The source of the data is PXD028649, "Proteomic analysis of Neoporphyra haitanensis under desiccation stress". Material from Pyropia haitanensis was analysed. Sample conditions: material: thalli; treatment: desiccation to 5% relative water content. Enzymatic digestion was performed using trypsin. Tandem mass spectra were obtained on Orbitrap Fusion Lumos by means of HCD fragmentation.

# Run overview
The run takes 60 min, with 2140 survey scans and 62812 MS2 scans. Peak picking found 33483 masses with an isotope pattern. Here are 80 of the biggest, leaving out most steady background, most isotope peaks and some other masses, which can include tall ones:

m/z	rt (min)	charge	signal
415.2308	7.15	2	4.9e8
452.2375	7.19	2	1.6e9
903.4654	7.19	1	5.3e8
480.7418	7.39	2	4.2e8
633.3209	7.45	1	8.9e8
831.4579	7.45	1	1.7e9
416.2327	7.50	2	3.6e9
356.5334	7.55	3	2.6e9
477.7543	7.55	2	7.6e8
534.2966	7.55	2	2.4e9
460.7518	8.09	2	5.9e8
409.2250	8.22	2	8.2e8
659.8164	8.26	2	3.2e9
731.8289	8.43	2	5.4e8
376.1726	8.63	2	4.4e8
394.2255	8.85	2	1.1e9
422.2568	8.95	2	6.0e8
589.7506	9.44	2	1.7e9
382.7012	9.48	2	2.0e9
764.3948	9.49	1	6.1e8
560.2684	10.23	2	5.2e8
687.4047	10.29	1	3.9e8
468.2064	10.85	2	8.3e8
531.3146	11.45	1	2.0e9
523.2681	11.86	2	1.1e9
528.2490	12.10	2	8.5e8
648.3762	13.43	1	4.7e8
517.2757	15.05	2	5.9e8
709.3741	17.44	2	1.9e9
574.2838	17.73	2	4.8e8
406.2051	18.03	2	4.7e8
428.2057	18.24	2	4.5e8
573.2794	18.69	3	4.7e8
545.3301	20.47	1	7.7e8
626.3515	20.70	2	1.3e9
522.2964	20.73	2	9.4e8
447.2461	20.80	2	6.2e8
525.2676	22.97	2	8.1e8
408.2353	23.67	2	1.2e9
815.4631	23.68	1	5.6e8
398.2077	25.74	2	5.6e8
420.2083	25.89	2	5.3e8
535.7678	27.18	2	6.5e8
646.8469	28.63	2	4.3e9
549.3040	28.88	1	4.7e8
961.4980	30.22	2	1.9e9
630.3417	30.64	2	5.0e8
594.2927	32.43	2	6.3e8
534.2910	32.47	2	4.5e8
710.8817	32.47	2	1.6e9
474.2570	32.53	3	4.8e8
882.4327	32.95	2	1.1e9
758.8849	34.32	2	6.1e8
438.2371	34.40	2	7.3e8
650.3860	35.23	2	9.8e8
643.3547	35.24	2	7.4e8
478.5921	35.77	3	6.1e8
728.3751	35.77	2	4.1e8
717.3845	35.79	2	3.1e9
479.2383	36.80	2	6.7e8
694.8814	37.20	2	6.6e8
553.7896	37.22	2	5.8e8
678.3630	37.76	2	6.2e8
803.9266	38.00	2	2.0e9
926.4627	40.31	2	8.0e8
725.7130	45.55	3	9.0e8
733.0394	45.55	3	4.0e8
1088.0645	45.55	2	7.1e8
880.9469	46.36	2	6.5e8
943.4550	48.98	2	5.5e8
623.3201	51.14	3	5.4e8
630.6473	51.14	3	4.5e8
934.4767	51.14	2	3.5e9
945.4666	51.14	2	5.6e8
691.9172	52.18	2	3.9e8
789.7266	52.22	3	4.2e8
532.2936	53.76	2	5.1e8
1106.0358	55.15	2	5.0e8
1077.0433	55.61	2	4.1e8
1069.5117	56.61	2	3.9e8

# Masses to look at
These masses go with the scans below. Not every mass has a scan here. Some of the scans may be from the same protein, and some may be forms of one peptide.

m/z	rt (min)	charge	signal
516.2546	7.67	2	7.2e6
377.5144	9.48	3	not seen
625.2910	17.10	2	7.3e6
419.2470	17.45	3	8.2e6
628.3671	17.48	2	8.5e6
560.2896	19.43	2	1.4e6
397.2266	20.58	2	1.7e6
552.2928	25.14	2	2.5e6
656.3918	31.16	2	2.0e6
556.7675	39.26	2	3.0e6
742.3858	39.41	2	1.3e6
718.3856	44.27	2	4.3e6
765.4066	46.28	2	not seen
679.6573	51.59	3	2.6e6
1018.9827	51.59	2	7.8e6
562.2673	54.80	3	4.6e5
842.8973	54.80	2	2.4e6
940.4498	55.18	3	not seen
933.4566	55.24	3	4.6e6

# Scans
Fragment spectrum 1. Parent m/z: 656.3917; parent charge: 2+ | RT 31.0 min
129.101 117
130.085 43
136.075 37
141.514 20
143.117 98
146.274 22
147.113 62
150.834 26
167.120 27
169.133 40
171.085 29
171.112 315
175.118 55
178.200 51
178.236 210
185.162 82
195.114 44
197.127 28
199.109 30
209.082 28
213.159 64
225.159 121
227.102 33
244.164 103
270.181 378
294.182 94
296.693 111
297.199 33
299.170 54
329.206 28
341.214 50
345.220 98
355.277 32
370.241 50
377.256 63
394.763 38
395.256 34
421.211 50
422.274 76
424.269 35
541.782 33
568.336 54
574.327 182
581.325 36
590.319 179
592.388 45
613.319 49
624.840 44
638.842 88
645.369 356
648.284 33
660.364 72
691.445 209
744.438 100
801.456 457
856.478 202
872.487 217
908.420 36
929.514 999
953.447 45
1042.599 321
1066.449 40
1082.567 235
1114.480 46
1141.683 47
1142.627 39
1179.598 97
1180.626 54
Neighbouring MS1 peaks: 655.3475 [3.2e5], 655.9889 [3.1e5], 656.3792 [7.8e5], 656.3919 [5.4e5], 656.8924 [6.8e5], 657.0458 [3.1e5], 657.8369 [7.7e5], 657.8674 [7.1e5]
Annotation: 143.117 -> a2; 171.112 -> b2; 175.118 -> y1; 213.159 -> int(VL); 270.181 -> b3; 299.170 -> int(LGAG); 345.220 -> y3; 422.274 -> b5-H2O; 568.336 -> b7; 574.327 -> y6; 645.369 -> y7; 744.438 -> y8; 801.456 -> y9; 872.487 -> y10; 929.514 -> y11; 1042.599 -> y12; 1141.683 -> y13
Peptide matches:
1. VAVLGAGVAGATVAR [confident]

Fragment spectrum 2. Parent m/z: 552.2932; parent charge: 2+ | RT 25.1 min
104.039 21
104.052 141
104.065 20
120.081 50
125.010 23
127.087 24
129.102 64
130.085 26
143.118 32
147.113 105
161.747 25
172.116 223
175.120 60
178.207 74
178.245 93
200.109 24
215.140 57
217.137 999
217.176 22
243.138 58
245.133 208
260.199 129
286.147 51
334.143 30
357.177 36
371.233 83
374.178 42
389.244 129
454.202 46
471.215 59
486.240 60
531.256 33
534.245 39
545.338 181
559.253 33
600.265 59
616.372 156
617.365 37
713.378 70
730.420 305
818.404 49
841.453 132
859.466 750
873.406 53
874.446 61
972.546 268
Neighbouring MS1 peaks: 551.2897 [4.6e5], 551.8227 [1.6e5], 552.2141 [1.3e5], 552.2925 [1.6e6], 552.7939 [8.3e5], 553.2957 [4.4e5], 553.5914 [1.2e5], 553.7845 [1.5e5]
Annotation: 104.052 -> Imm-M; 129.102 -> y1-H2O; 130.085 -> y1-NH3; 147.113 -> y1; 215.140 -> int(LE-CO); 217.137 -> a2; 243.138 -> int(LE); 245.133 -> b2; 260.199 -> y2; 371.233 -> y3-H2O; 374.178 -> b3; 389.244 -> y3; 545.338 -> y5; 559.253 -> b5; 616.372 -> y6; 713.378 -> y7-NH3; 730.420 -> y7; 841.453 -> y8-H2O; 859.466 -> y8; 972.546 -> y9
Peptide matches:
1. MLENAGVELK [confident]

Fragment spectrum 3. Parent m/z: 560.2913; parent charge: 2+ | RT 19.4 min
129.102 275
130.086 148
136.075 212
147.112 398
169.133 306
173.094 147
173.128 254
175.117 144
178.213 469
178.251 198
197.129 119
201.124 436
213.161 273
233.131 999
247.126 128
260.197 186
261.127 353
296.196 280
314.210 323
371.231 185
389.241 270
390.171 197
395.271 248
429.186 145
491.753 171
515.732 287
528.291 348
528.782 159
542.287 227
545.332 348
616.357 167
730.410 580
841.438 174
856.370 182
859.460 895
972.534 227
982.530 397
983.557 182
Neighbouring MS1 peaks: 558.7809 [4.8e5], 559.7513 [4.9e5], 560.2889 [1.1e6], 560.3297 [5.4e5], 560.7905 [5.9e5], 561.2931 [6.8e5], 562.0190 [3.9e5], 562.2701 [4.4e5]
Relative to scan 2, this peptide measures about 16.00 Da heavier. The peaks in common include that scan's y1, y2, y3, y5, y7, y8 and y9. Moved by the same mass: scan 2's b2 to 261.127, b3 to 390.171.
Annotation: 129.102 -> y1-H2O; 130.086 -> y1-NH3; 147.112 -> y1; 197.129 -> b2-CH4SO; 233.131 -> a2; 260.197 -> y2; 261.127 -> b2; 371.231 -> y3-H2O; 389.241 -> y3; 390.171 -> b3; 528.291 -> p-CH4SO 2+; 545.332 -> y5; 616.357 -> y6; 730.410 -> y7; 841.438 -> y8-H2O; 859.460 -> y8; 972.534 -> y9
Peptide matches:
1. M[Oxidation]LENAGVELK [confident]

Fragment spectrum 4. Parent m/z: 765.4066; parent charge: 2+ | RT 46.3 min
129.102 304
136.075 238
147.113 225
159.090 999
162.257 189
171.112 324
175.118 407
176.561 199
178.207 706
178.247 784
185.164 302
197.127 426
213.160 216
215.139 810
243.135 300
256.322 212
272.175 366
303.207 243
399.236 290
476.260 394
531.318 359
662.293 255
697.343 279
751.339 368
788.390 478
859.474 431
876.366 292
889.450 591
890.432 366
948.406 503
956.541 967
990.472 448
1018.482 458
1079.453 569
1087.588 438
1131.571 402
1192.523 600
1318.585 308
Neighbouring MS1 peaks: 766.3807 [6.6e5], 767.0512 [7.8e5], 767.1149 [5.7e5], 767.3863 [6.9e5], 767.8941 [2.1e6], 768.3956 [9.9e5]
Annotation: 129.102 -> y1-H2O; 147.113 -> y1; 159.090 -> Imm-W; 185.164 -> a2; 213.160 -> b2; 399.236 -> b3; 476.260 -> y4; 788.390 -> y7; 889.450 -> y8; 1018.482 -> y9; 1131.571 -> y10
Peptide matches:
1. LVWLETPTNPTMK [confident]

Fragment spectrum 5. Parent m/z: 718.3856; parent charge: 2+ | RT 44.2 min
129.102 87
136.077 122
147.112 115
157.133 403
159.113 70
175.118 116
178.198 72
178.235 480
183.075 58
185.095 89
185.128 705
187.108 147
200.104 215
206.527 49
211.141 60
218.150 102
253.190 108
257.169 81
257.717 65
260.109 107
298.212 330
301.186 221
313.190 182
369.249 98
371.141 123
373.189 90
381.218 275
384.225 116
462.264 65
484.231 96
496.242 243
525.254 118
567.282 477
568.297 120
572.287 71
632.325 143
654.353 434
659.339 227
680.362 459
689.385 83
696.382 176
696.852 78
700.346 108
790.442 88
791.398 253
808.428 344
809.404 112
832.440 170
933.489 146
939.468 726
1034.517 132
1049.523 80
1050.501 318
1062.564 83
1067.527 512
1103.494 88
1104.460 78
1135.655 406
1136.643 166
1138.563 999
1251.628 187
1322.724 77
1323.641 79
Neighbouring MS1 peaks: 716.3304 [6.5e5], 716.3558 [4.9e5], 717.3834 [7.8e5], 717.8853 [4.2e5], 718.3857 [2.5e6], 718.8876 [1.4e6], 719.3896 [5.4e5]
Annotation: 129.102 -> y1-H2O; 136.077 -> Imm-Y; 147.112 -> y1; 157.133 -> a2; 185.128 -> b2; 200.104 -> int(AQ); 218.150 -> y2; 298.212 -> b3; 313.190 -> int(IAQ); 369.249 -> b4; 373.189 -> int(MQL); 381.218 -> y3; 384.225 -> int(AIAQ); 496.242 -> y4; 525.254 -> y9-H2O 2+; 567.282 -> y5; 680.362 -> y6; 791.398 -> y7-NH3; 808.428 -> y7; 939.468 -> y8; 1049.523 -> y9-H2O; 1050.501 -> y9-NH3; 1067.527 -> y9; 1138.563 -> y10; 1251.628 -> y11
Peptide matches:
1. LAIAQMQLADYAK [confident]

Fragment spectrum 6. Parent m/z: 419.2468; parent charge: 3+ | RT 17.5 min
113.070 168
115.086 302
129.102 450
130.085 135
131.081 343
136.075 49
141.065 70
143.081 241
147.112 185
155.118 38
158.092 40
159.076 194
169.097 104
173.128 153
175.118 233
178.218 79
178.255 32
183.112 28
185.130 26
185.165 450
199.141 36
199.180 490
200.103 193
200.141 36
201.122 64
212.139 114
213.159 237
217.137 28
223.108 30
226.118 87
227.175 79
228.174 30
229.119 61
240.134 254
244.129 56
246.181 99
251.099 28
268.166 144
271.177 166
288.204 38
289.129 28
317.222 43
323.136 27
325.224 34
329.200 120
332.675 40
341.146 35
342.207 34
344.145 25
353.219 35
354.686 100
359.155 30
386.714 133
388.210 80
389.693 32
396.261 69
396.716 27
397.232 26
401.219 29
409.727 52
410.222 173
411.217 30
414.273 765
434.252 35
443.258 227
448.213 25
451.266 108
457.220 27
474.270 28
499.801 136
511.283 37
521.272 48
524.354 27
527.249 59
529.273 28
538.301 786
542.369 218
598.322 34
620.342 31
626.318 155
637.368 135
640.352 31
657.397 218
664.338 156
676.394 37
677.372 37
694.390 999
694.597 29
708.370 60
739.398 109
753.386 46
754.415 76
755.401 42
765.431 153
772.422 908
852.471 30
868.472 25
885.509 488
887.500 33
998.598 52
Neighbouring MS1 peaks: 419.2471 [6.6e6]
Annotation: 129.102 -> y1-H2O; 130.085 -> y1-NH3; 131.081 -> a2; 141.065 -> b2-H2O; 147.112 -> y1; 159.076 -> b2; 240.134 -> b3-H2O; 246.181 -> y2; 268.166 -> int(PAV); 317.222 -> y3; 329.200 -> y6 2+; 344.145 -> int(IDD); 353.219 -> b4-H2O; 359.155 -> int(DDK); 386.714 -> y7 2+; 396.261 -> y4-H2O; 414.273 -> y4; 434.252 -> y8-H2O 2+; 443.258 -> y8 2+; 499.801 -> y9 2+; 542.369 -> y5; 657.397 -> y6; 754.415 -> y7-H2O; 755.401 -> y7-NH3; 772.422 -> y7; 868.472 -> y8-NH3; 885.509 -> y8; 998.598 -> y9
Peptide matches:
1. GTVLIDDKPAVK [confident]

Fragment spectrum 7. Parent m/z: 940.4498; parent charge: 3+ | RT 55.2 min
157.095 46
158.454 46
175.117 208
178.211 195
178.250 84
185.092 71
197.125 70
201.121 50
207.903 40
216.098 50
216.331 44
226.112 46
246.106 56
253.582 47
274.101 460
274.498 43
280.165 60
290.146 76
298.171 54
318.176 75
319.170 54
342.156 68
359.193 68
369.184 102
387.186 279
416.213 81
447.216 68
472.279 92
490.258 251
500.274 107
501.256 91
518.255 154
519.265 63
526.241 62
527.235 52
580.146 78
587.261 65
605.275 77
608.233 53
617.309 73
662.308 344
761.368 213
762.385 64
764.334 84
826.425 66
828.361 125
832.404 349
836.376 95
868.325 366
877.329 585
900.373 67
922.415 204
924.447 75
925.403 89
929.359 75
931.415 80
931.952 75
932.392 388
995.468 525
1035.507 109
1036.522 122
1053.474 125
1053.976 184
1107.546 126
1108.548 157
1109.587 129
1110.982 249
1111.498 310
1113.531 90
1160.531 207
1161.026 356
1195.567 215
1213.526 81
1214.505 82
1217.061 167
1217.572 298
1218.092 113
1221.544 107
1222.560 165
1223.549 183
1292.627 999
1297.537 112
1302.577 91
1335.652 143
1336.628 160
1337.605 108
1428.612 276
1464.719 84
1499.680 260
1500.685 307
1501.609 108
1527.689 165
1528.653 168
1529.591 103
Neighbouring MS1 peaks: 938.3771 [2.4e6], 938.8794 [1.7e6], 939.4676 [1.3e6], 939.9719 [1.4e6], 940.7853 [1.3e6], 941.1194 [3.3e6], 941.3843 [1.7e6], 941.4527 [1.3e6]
Annotation: 175.117 -> y1; 246.106 -> a3; 274.101 -> b3; 290.146 -> y2; 369.184 -> b4-H2O; 387.186 -> b4; 490.258 -> y4; 500.274 -> b5; 605.275 -> y5; 662.308 -> y6; 761.368 -> y7; 832.404 -> y8; 995.468 -> y9; 1053.474 -> y19 2+; 1053.976 -> y19 2+ isotope; 1108.548 -> y10; 1110.982 -> y20 2+; 1160.531 -> y21 2+; 1161.026 -> y21 2+ isotope; 1195.567 -> y11; 1213.526 -> b11; 1217.061 -> y22 2+; 1217.572 -> y22 2+ isotope; 1292.627 -> y12; 1297.537 -> b12-NH3; 1428.612 -> b13; 1499.680 -> a14; 1500.685 -> a14 isotope; 1527.689 -> b14
Peptide matches:
1. SGEILVDDFSQTNVPSIYAVGDVTDR plus a sodium ion in place of a proton (+21.982 Da), site not determined [fairly confident]

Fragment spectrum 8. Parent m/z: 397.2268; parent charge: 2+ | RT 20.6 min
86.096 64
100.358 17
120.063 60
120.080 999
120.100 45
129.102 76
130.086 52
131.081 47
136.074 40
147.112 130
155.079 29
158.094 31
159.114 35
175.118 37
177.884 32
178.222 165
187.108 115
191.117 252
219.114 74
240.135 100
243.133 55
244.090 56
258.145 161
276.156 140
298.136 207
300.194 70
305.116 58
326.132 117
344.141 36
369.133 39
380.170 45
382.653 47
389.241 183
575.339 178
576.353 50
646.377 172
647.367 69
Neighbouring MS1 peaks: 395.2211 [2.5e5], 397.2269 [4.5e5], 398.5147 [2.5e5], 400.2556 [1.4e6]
Annotation: 86.096 -> Imm-L/I; 120.080 -> Imm-F; 129.102 -> y1-H2O; 130.086 -> y1-NH3; 147.112 -> y1; 159.114 -> int(SV-CO); 187.108 -> int(SV); 191.117 -> a2; 219.114 -> b2; 243.133 -> int(LE); 258.145 -> y2-H2O; 276.156 -> y2; 300.194 -> int(SVL); 389.241 -> y3; 575.339 -> y5; 646.377 -> y6
Peptide matches:
1. FASVLEK [fairly confident]

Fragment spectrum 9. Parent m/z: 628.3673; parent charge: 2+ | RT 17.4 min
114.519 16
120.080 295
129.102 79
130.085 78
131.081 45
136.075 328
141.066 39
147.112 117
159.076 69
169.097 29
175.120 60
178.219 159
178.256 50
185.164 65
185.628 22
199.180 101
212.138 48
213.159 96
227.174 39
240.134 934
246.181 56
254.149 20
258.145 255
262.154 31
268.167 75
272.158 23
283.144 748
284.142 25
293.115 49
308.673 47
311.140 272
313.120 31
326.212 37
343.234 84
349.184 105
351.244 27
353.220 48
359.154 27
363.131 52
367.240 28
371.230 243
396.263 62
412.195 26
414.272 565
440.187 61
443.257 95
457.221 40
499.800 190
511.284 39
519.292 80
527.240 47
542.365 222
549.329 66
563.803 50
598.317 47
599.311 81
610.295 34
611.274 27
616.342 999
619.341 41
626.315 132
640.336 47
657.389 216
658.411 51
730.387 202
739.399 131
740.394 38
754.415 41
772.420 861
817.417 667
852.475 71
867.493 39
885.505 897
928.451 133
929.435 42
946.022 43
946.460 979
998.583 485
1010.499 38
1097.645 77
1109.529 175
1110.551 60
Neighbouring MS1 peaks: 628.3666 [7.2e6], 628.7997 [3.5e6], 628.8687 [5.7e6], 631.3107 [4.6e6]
Same neutral mass as scan 6, at another charge and at about the same time. Recurring here: scan 6's y4, y5, y6, y7, y8, y8 2+, y9 and y9 2+.
Annotation: 129.102 -> y1-H2O; 130.085 -> y1-NH3; 131.081 -> a2; 141.066 -> b2-H2O; 147.112 -> y1; 159.076 -> b2; 169.097 -> int(PA); 185.164 -> int(VL-CO); 199.180 -> int(LI-CO); 213.159 -> int(VL); 227.174 -> int(LI); 240.134 -> b3-H2O; 246.181 -> y2; 258.145 -> b3; 268.167 -> int(PAV); 343.234 -> a4; 353.220 -> b4-H2O; 359.154 -> int(DDK); 371.230 -> b4; 396.263 -> y4-H2O; 414.272 -> y4; 443.257 -> y8 2+; 499.800 -> y9 2+; 542.365 -> y5; 549.329 -> y10 2+; 657.389 -> y6; 754.415 -> y7-H2O; 772.420 -> y7; 867.493 -> y8-H2O; 885.505 -> y8; 998.583 -> y9; 1097.645 -> y10
Peptide matches:
1. GTVLIDDKPAVK [confident]
Probably co-isolated: FYESNPGLSSR/2 at m/z 628.80, with 175.120 -> y1; 311.140 -> b2; 349.184 -> y3; 616.342 -> y6; 730.387 -> y7; 817.417 -> y8; 946.460 -> y9

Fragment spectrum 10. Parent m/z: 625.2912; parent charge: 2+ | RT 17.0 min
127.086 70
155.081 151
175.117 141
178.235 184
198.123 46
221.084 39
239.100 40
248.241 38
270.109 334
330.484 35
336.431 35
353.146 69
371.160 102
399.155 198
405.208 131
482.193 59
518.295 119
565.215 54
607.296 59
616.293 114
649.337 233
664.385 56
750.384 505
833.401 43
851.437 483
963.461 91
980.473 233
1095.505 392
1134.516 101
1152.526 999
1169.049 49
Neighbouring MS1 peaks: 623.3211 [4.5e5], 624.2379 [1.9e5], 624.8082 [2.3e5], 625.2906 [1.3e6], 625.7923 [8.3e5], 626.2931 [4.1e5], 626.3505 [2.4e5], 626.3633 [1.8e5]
Annotation: 127.086 -> a2; 155.081 -> b2; 175.117 -> y1; 270.109 -> b3; 371.160 -> a4; 399.155 -> b4; 405.208 -> y3; 482.193 -> b5-H2O; 518.295 -> y4; 616.293 -> p-H2O 2+; 649.337 -> y5; 750.384 -> y6; 851.437 -> y7; 963.461 -> y8-NH3; 980.473 -> y8; 1095.505 -> y9; 1134.516 -> y10-H2O; 1152.526 -> y10
Peptide matches:
1. PGDETTMITER [confident]

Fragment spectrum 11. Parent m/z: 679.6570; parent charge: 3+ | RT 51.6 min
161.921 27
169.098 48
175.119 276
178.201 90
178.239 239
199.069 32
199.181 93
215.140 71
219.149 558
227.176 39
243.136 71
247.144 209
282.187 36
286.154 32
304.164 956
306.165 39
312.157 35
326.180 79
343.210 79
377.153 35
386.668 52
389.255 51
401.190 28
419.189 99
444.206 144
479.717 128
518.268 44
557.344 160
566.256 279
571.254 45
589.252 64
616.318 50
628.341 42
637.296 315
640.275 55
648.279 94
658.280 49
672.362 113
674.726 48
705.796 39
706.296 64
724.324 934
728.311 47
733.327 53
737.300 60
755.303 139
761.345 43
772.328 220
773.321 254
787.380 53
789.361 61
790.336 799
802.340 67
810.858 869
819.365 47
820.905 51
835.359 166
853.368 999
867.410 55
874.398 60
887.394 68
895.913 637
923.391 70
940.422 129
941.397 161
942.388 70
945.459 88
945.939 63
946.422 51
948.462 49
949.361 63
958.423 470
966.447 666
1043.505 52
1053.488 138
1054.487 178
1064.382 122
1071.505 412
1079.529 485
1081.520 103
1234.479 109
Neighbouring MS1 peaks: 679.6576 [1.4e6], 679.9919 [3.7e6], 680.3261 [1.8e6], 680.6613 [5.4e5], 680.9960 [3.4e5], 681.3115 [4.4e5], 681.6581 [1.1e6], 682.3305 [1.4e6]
Annotation: 169.098 -> int(PA); 175.119 -> y1; 199.181 -> int(LI-CO); 215.140 -> int(IE-CO); 227.176 -> int(LI); 243.136 -> int(IE); 286.154 -> y2-H2O; 304.164 -> y2; 419.189 -> y3; 566.256 -> y4; 571.254 -> b6-H2O; 589.252 -> b6; 637.296 -> y5; 658.280 -> b7-H2O; 724.324 -> y6; 772.328 -> b8-H2O; 773.321 -> b8-NH3; 789.361 -> y14 2+; 790.336 -> b8; 835.359 -> y7-H2O; 853.368 -> y7; 887.394 -> b9; 940.422 -> b10-H2O; 941.397 -> b10-NH3; 958.423 -> b10; 966.447 -> y8; 1053.488 -> b11-H2O; 1054.487 -> b11-NH3; 1071.505 -> b11; 1079.529 -> y9
Peptide matches:
1. GPFGTESNPALIESAFDER [confident]

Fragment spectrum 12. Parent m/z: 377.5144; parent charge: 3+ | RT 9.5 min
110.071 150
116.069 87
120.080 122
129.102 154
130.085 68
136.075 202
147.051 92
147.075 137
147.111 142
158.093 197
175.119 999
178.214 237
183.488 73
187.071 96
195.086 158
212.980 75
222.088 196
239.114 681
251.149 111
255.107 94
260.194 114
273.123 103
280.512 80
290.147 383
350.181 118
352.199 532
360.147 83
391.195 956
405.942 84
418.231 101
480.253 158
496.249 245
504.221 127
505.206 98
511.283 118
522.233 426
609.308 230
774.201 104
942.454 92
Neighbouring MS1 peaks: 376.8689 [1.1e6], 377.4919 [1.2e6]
Annotation: 110.071 -> Imm-H; 158.093 -> y1-NH3; 175.119 -> y1; 187.071 -> int(GE); 239.114 -> b2; 251.149 -> int(HL); 273.123 -> y2-NH3; 290.147 -> y2; 352.199 -> b3; 391.195 -> y3; 480.253 -> b5; 504.221 -> y4-H2O; 505.206 -> y4-NH3; 522.233 -> y4; 609.308 -> b6
Peptide matches:
1. THLAGEMTDR [confident]

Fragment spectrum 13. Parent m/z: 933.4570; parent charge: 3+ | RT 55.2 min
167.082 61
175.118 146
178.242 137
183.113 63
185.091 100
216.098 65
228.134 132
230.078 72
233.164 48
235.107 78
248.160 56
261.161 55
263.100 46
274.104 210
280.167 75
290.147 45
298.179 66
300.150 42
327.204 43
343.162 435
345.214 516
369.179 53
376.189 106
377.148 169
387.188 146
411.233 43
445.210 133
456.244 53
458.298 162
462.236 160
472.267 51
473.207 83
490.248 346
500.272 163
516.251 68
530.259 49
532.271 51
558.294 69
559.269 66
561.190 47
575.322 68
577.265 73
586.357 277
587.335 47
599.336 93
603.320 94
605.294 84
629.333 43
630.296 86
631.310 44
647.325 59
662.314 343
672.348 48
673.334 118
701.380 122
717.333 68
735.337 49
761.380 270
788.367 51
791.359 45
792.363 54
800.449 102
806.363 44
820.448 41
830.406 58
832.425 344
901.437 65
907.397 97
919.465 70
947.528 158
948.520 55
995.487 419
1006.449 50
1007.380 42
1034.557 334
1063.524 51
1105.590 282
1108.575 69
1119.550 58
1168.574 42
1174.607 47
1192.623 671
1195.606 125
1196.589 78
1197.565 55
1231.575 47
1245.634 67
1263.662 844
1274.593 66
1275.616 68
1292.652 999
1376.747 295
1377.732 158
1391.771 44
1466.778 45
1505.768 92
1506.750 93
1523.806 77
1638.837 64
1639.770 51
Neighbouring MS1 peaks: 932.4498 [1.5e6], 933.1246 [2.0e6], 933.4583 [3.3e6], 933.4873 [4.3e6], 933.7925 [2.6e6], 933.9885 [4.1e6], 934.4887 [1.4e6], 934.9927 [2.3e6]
Annotation: 175.118 -> y1; 228.134 -> int(AVG); 274.104 -> b3; 280.167 -> int(PSI-H2O); 290.147 -> y2; 298.179 -> int(PSI); 343.162 -> int(AVGD); 369.179 -> b4-H2O; 387.188 -> b4; 500.272 -> b5; 599.336 -> b6; 605.294 -> y5; 662.314 -> y6; 761.380 -> y7; 832.425 -> y8; 995.487 -> y9; 1108.575 -> y10; 1195.606 -> y11; 1197.565 -> y22-NH3 2+; 1274.593 -> b12-H2O; 1275.616 -> y12-NH3; 1292.652 -> y12; 1505.768 -> y14
Peptide matches:
1. SGEILVDDFSQTNVPSIYAVGDVTDR as its M+1 isotope [confident]

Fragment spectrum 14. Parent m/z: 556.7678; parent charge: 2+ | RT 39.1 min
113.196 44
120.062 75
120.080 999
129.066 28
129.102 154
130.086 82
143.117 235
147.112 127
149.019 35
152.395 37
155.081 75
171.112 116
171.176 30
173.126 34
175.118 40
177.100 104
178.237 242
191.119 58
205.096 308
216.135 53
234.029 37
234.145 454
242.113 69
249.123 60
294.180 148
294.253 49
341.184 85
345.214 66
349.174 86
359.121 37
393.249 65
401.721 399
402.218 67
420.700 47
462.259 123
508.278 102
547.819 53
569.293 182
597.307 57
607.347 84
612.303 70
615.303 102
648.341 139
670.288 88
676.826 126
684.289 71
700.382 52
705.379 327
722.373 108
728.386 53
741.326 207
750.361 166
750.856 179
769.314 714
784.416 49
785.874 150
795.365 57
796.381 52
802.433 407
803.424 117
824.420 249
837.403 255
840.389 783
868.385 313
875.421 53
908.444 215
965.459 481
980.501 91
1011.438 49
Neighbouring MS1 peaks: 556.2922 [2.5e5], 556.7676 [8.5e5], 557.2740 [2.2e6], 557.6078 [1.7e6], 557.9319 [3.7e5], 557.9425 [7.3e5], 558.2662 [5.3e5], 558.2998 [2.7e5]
Annotation: 120.080 -> Imm-F; 129.102 -> y1-H2O; 130.086 -> y1-NH3; 147.112 -> y1; 177.100 -> a2; 205.096 -> b2; 294.180 -> y2; 359.121 -> int(GADD); 393.249 -> y3; 508.278 -> y4; 607.347 -> y5; 722.373 -> y6; 837.403 -> y7; 908.444 -> y8; 965.459 -> y9
Peptide matches:
1. FGADDVDVFK [confident]

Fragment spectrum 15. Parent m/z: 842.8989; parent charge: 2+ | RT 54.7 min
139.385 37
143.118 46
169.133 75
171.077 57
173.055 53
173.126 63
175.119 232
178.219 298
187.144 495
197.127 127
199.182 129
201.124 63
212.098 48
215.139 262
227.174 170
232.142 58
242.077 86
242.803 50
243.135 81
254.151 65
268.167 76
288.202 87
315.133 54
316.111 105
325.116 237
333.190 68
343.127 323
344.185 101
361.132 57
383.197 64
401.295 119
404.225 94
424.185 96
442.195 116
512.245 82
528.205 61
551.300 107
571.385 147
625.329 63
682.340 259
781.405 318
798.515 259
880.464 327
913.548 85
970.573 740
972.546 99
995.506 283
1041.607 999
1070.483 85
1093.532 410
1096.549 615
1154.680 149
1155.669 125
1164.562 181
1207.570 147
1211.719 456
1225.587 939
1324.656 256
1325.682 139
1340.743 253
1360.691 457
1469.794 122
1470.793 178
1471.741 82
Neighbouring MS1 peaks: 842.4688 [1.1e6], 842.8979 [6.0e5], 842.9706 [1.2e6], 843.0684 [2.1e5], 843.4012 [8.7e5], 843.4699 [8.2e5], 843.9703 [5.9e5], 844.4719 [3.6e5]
Annotation: 173.055 -> b2; 175.119 -> y1; 232.142 -> y2; 242.077 -> b3-H2O; 333.190 -> y3; 343.127 -> b4-H2O; 361.132 -> b4; 404.225 -> y4; 442.195 -> b5-H2O; 551.300 -> y5; 682.340 -> y6; 781.405 -> y7; 880.464 -> y8; 995.506 -> y9; 1096.549 -> y10; 1207.570 -> y11-H2O; 1225.587 -> y11; 1324.656 -> y12
Peptide matches:
1. DGSTVETDVVMFATGR [confident]
Probably co-isolated: TLEEGLAGDNIGILLR/2 at m/z 842.47, with 215.139 -> b2; 288.202 -> y2; 913.548 -> y8; 970.573 -> y9; 1041.607 -> y10; 1211.719 -> y12; 1469.794 -> y14

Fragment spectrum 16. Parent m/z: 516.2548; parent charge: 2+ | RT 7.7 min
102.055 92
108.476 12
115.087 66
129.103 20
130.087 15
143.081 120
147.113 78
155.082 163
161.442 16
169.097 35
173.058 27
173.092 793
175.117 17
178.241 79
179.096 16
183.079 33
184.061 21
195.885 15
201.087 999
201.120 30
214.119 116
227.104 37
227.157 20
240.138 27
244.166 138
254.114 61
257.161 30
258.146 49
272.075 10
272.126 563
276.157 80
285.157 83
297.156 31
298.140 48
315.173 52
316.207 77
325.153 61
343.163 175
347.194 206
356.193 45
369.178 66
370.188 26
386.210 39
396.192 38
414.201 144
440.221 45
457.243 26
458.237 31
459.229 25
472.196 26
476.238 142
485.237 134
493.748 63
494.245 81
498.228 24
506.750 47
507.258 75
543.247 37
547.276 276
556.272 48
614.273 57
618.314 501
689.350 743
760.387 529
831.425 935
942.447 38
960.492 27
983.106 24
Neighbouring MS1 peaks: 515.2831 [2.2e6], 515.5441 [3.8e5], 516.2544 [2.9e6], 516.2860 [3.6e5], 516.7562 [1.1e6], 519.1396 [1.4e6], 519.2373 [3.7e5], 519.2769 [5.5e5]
Annotation: 102.055 -> Imm-E; 115.087 -> int(AA-CO); 129.103 -> y1-H2O; 130.087 -> y1-NH3; 143.081 -> int(AA); 147.113 -> y1; 173.092 -> a2; 183.079 -> b2-H2O; 201.087 -> b2; 214.119 -> int(AAA); 254.114 -> b3-H2O; 258.146 -> y2-H2O; 272.126 -> b3; 276.157 -> y2; 285.157 -> int(AAAA); 325.153 -> b4-H2O; 343.163 -> b4; 347.194 -> y3; 396.192 -> b5-H2O; 414.201 -> b5; 457.243 -> a6; 476.238 -> y4; 485.237 -> b6; 547.276 -> y5; 556.272 -> b7; 618.314 -> y6; 689.350 -> y7; 760.387 -> y8; 831.425 -> y9
Peptide matches:
1. AEAAAAAEAEK [confident]

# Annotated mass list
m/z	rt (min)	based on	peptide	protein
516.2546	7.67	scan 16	AEAAAAAEAEK	Glutathione reductase (M1RGU0)
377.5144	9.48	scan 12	THLAGEMTDR	Glutathione reductase (M1RGU0)
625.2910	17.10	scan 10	PGDETTMITER	Uncharacterized protein (A0ACC3C8J7)
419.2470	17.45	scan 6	GTVLIDDKPAVK	Uncharacterized protein (A0ACC3C8J7)
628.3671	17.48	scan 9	GTVLIDDKPAVK	Uncharacterized protein (A0ACC3C8J7)
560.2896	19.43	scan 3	M[Oxidation]LENAGVELK	Glutathione reductase (M1RGU0)
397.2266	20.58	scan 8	FASVLEK	Uncharacterized protein (A0ACC3BMC6)
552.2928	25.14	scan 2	MLENAGVELK	Glutathione reductase (M1RGU0)
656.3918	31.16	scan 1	VAVLGAGVAGATVAR	Uncharacterized protein (A0ACC3C9P7)
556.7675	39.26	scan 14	FGADDVDVFK	Glutathione reductase (M1RGU0)
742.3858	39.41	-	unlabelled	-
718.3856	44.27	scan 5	LAIAQMQLADYAK	Uncharacterized protein (A0ACC3C9P7)
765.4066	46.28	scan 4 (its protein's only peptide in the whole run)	LVWLETPTNPTMK	Uncharacterized protein (A0ACC3BP95) (rests on one peptide)
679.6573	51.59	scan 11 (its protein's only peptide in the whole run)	GPFGTESNPALIESAFDER	Uncharacterized protein (A0ACC3CB18) (rests on one peptide)
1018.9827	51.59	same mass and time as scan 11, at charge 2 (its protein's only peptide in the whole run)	GPFGTESNPALIESAFDER	Uncharacterized protein (A0ACC3CB18) (rests on one peptide)
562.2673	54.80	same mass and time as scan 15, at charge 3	DGSTVETDVVMFATGR	Glutathione reductase (M1RGU0)
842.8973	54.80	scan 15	DGSTVETDVVMFATGR	Glutathione reductase (M1RGU0)
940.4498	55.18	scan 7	SGEILVDDFSQTNVPSIYAVGDVTDR, carrying a sodium ion in place of a proton (+21.982 Da) at an undetermined site	Glutathione reductase (M1RGU0)
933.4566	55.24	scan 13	SGEILVDDFSQTNVPSIYAVGDVTDR as its M+1 isotope	Glutathione reductase (M1RGU0)

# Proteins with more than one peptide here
- Scans 1 and 5: 2 peptides of Uncharacterized protein (I4F81_009227, A0ACC3C9P7, Pyropia yezoensis). These scans cover residues 53-67 and 331-343 of its 511 residues.
- Scans 2, 3, 7, 12, 13, 14, 15 and 16: 6 peptides of Glutathione reductase (GR, M1RGU0, Pyropia haitanensis). These scans cover residues 180-189, 290-299, 326-341, 360-385, 440-449 and 535-545 of its 548 residues.
- Scans 6, 9 and 10: 2 peptides of Uncharacterized protein (I4F81_009066, A0ACC3C8J7, Pyropia yezoensis). These scans cover residues 132-142 and 237-248 of its 293 residues.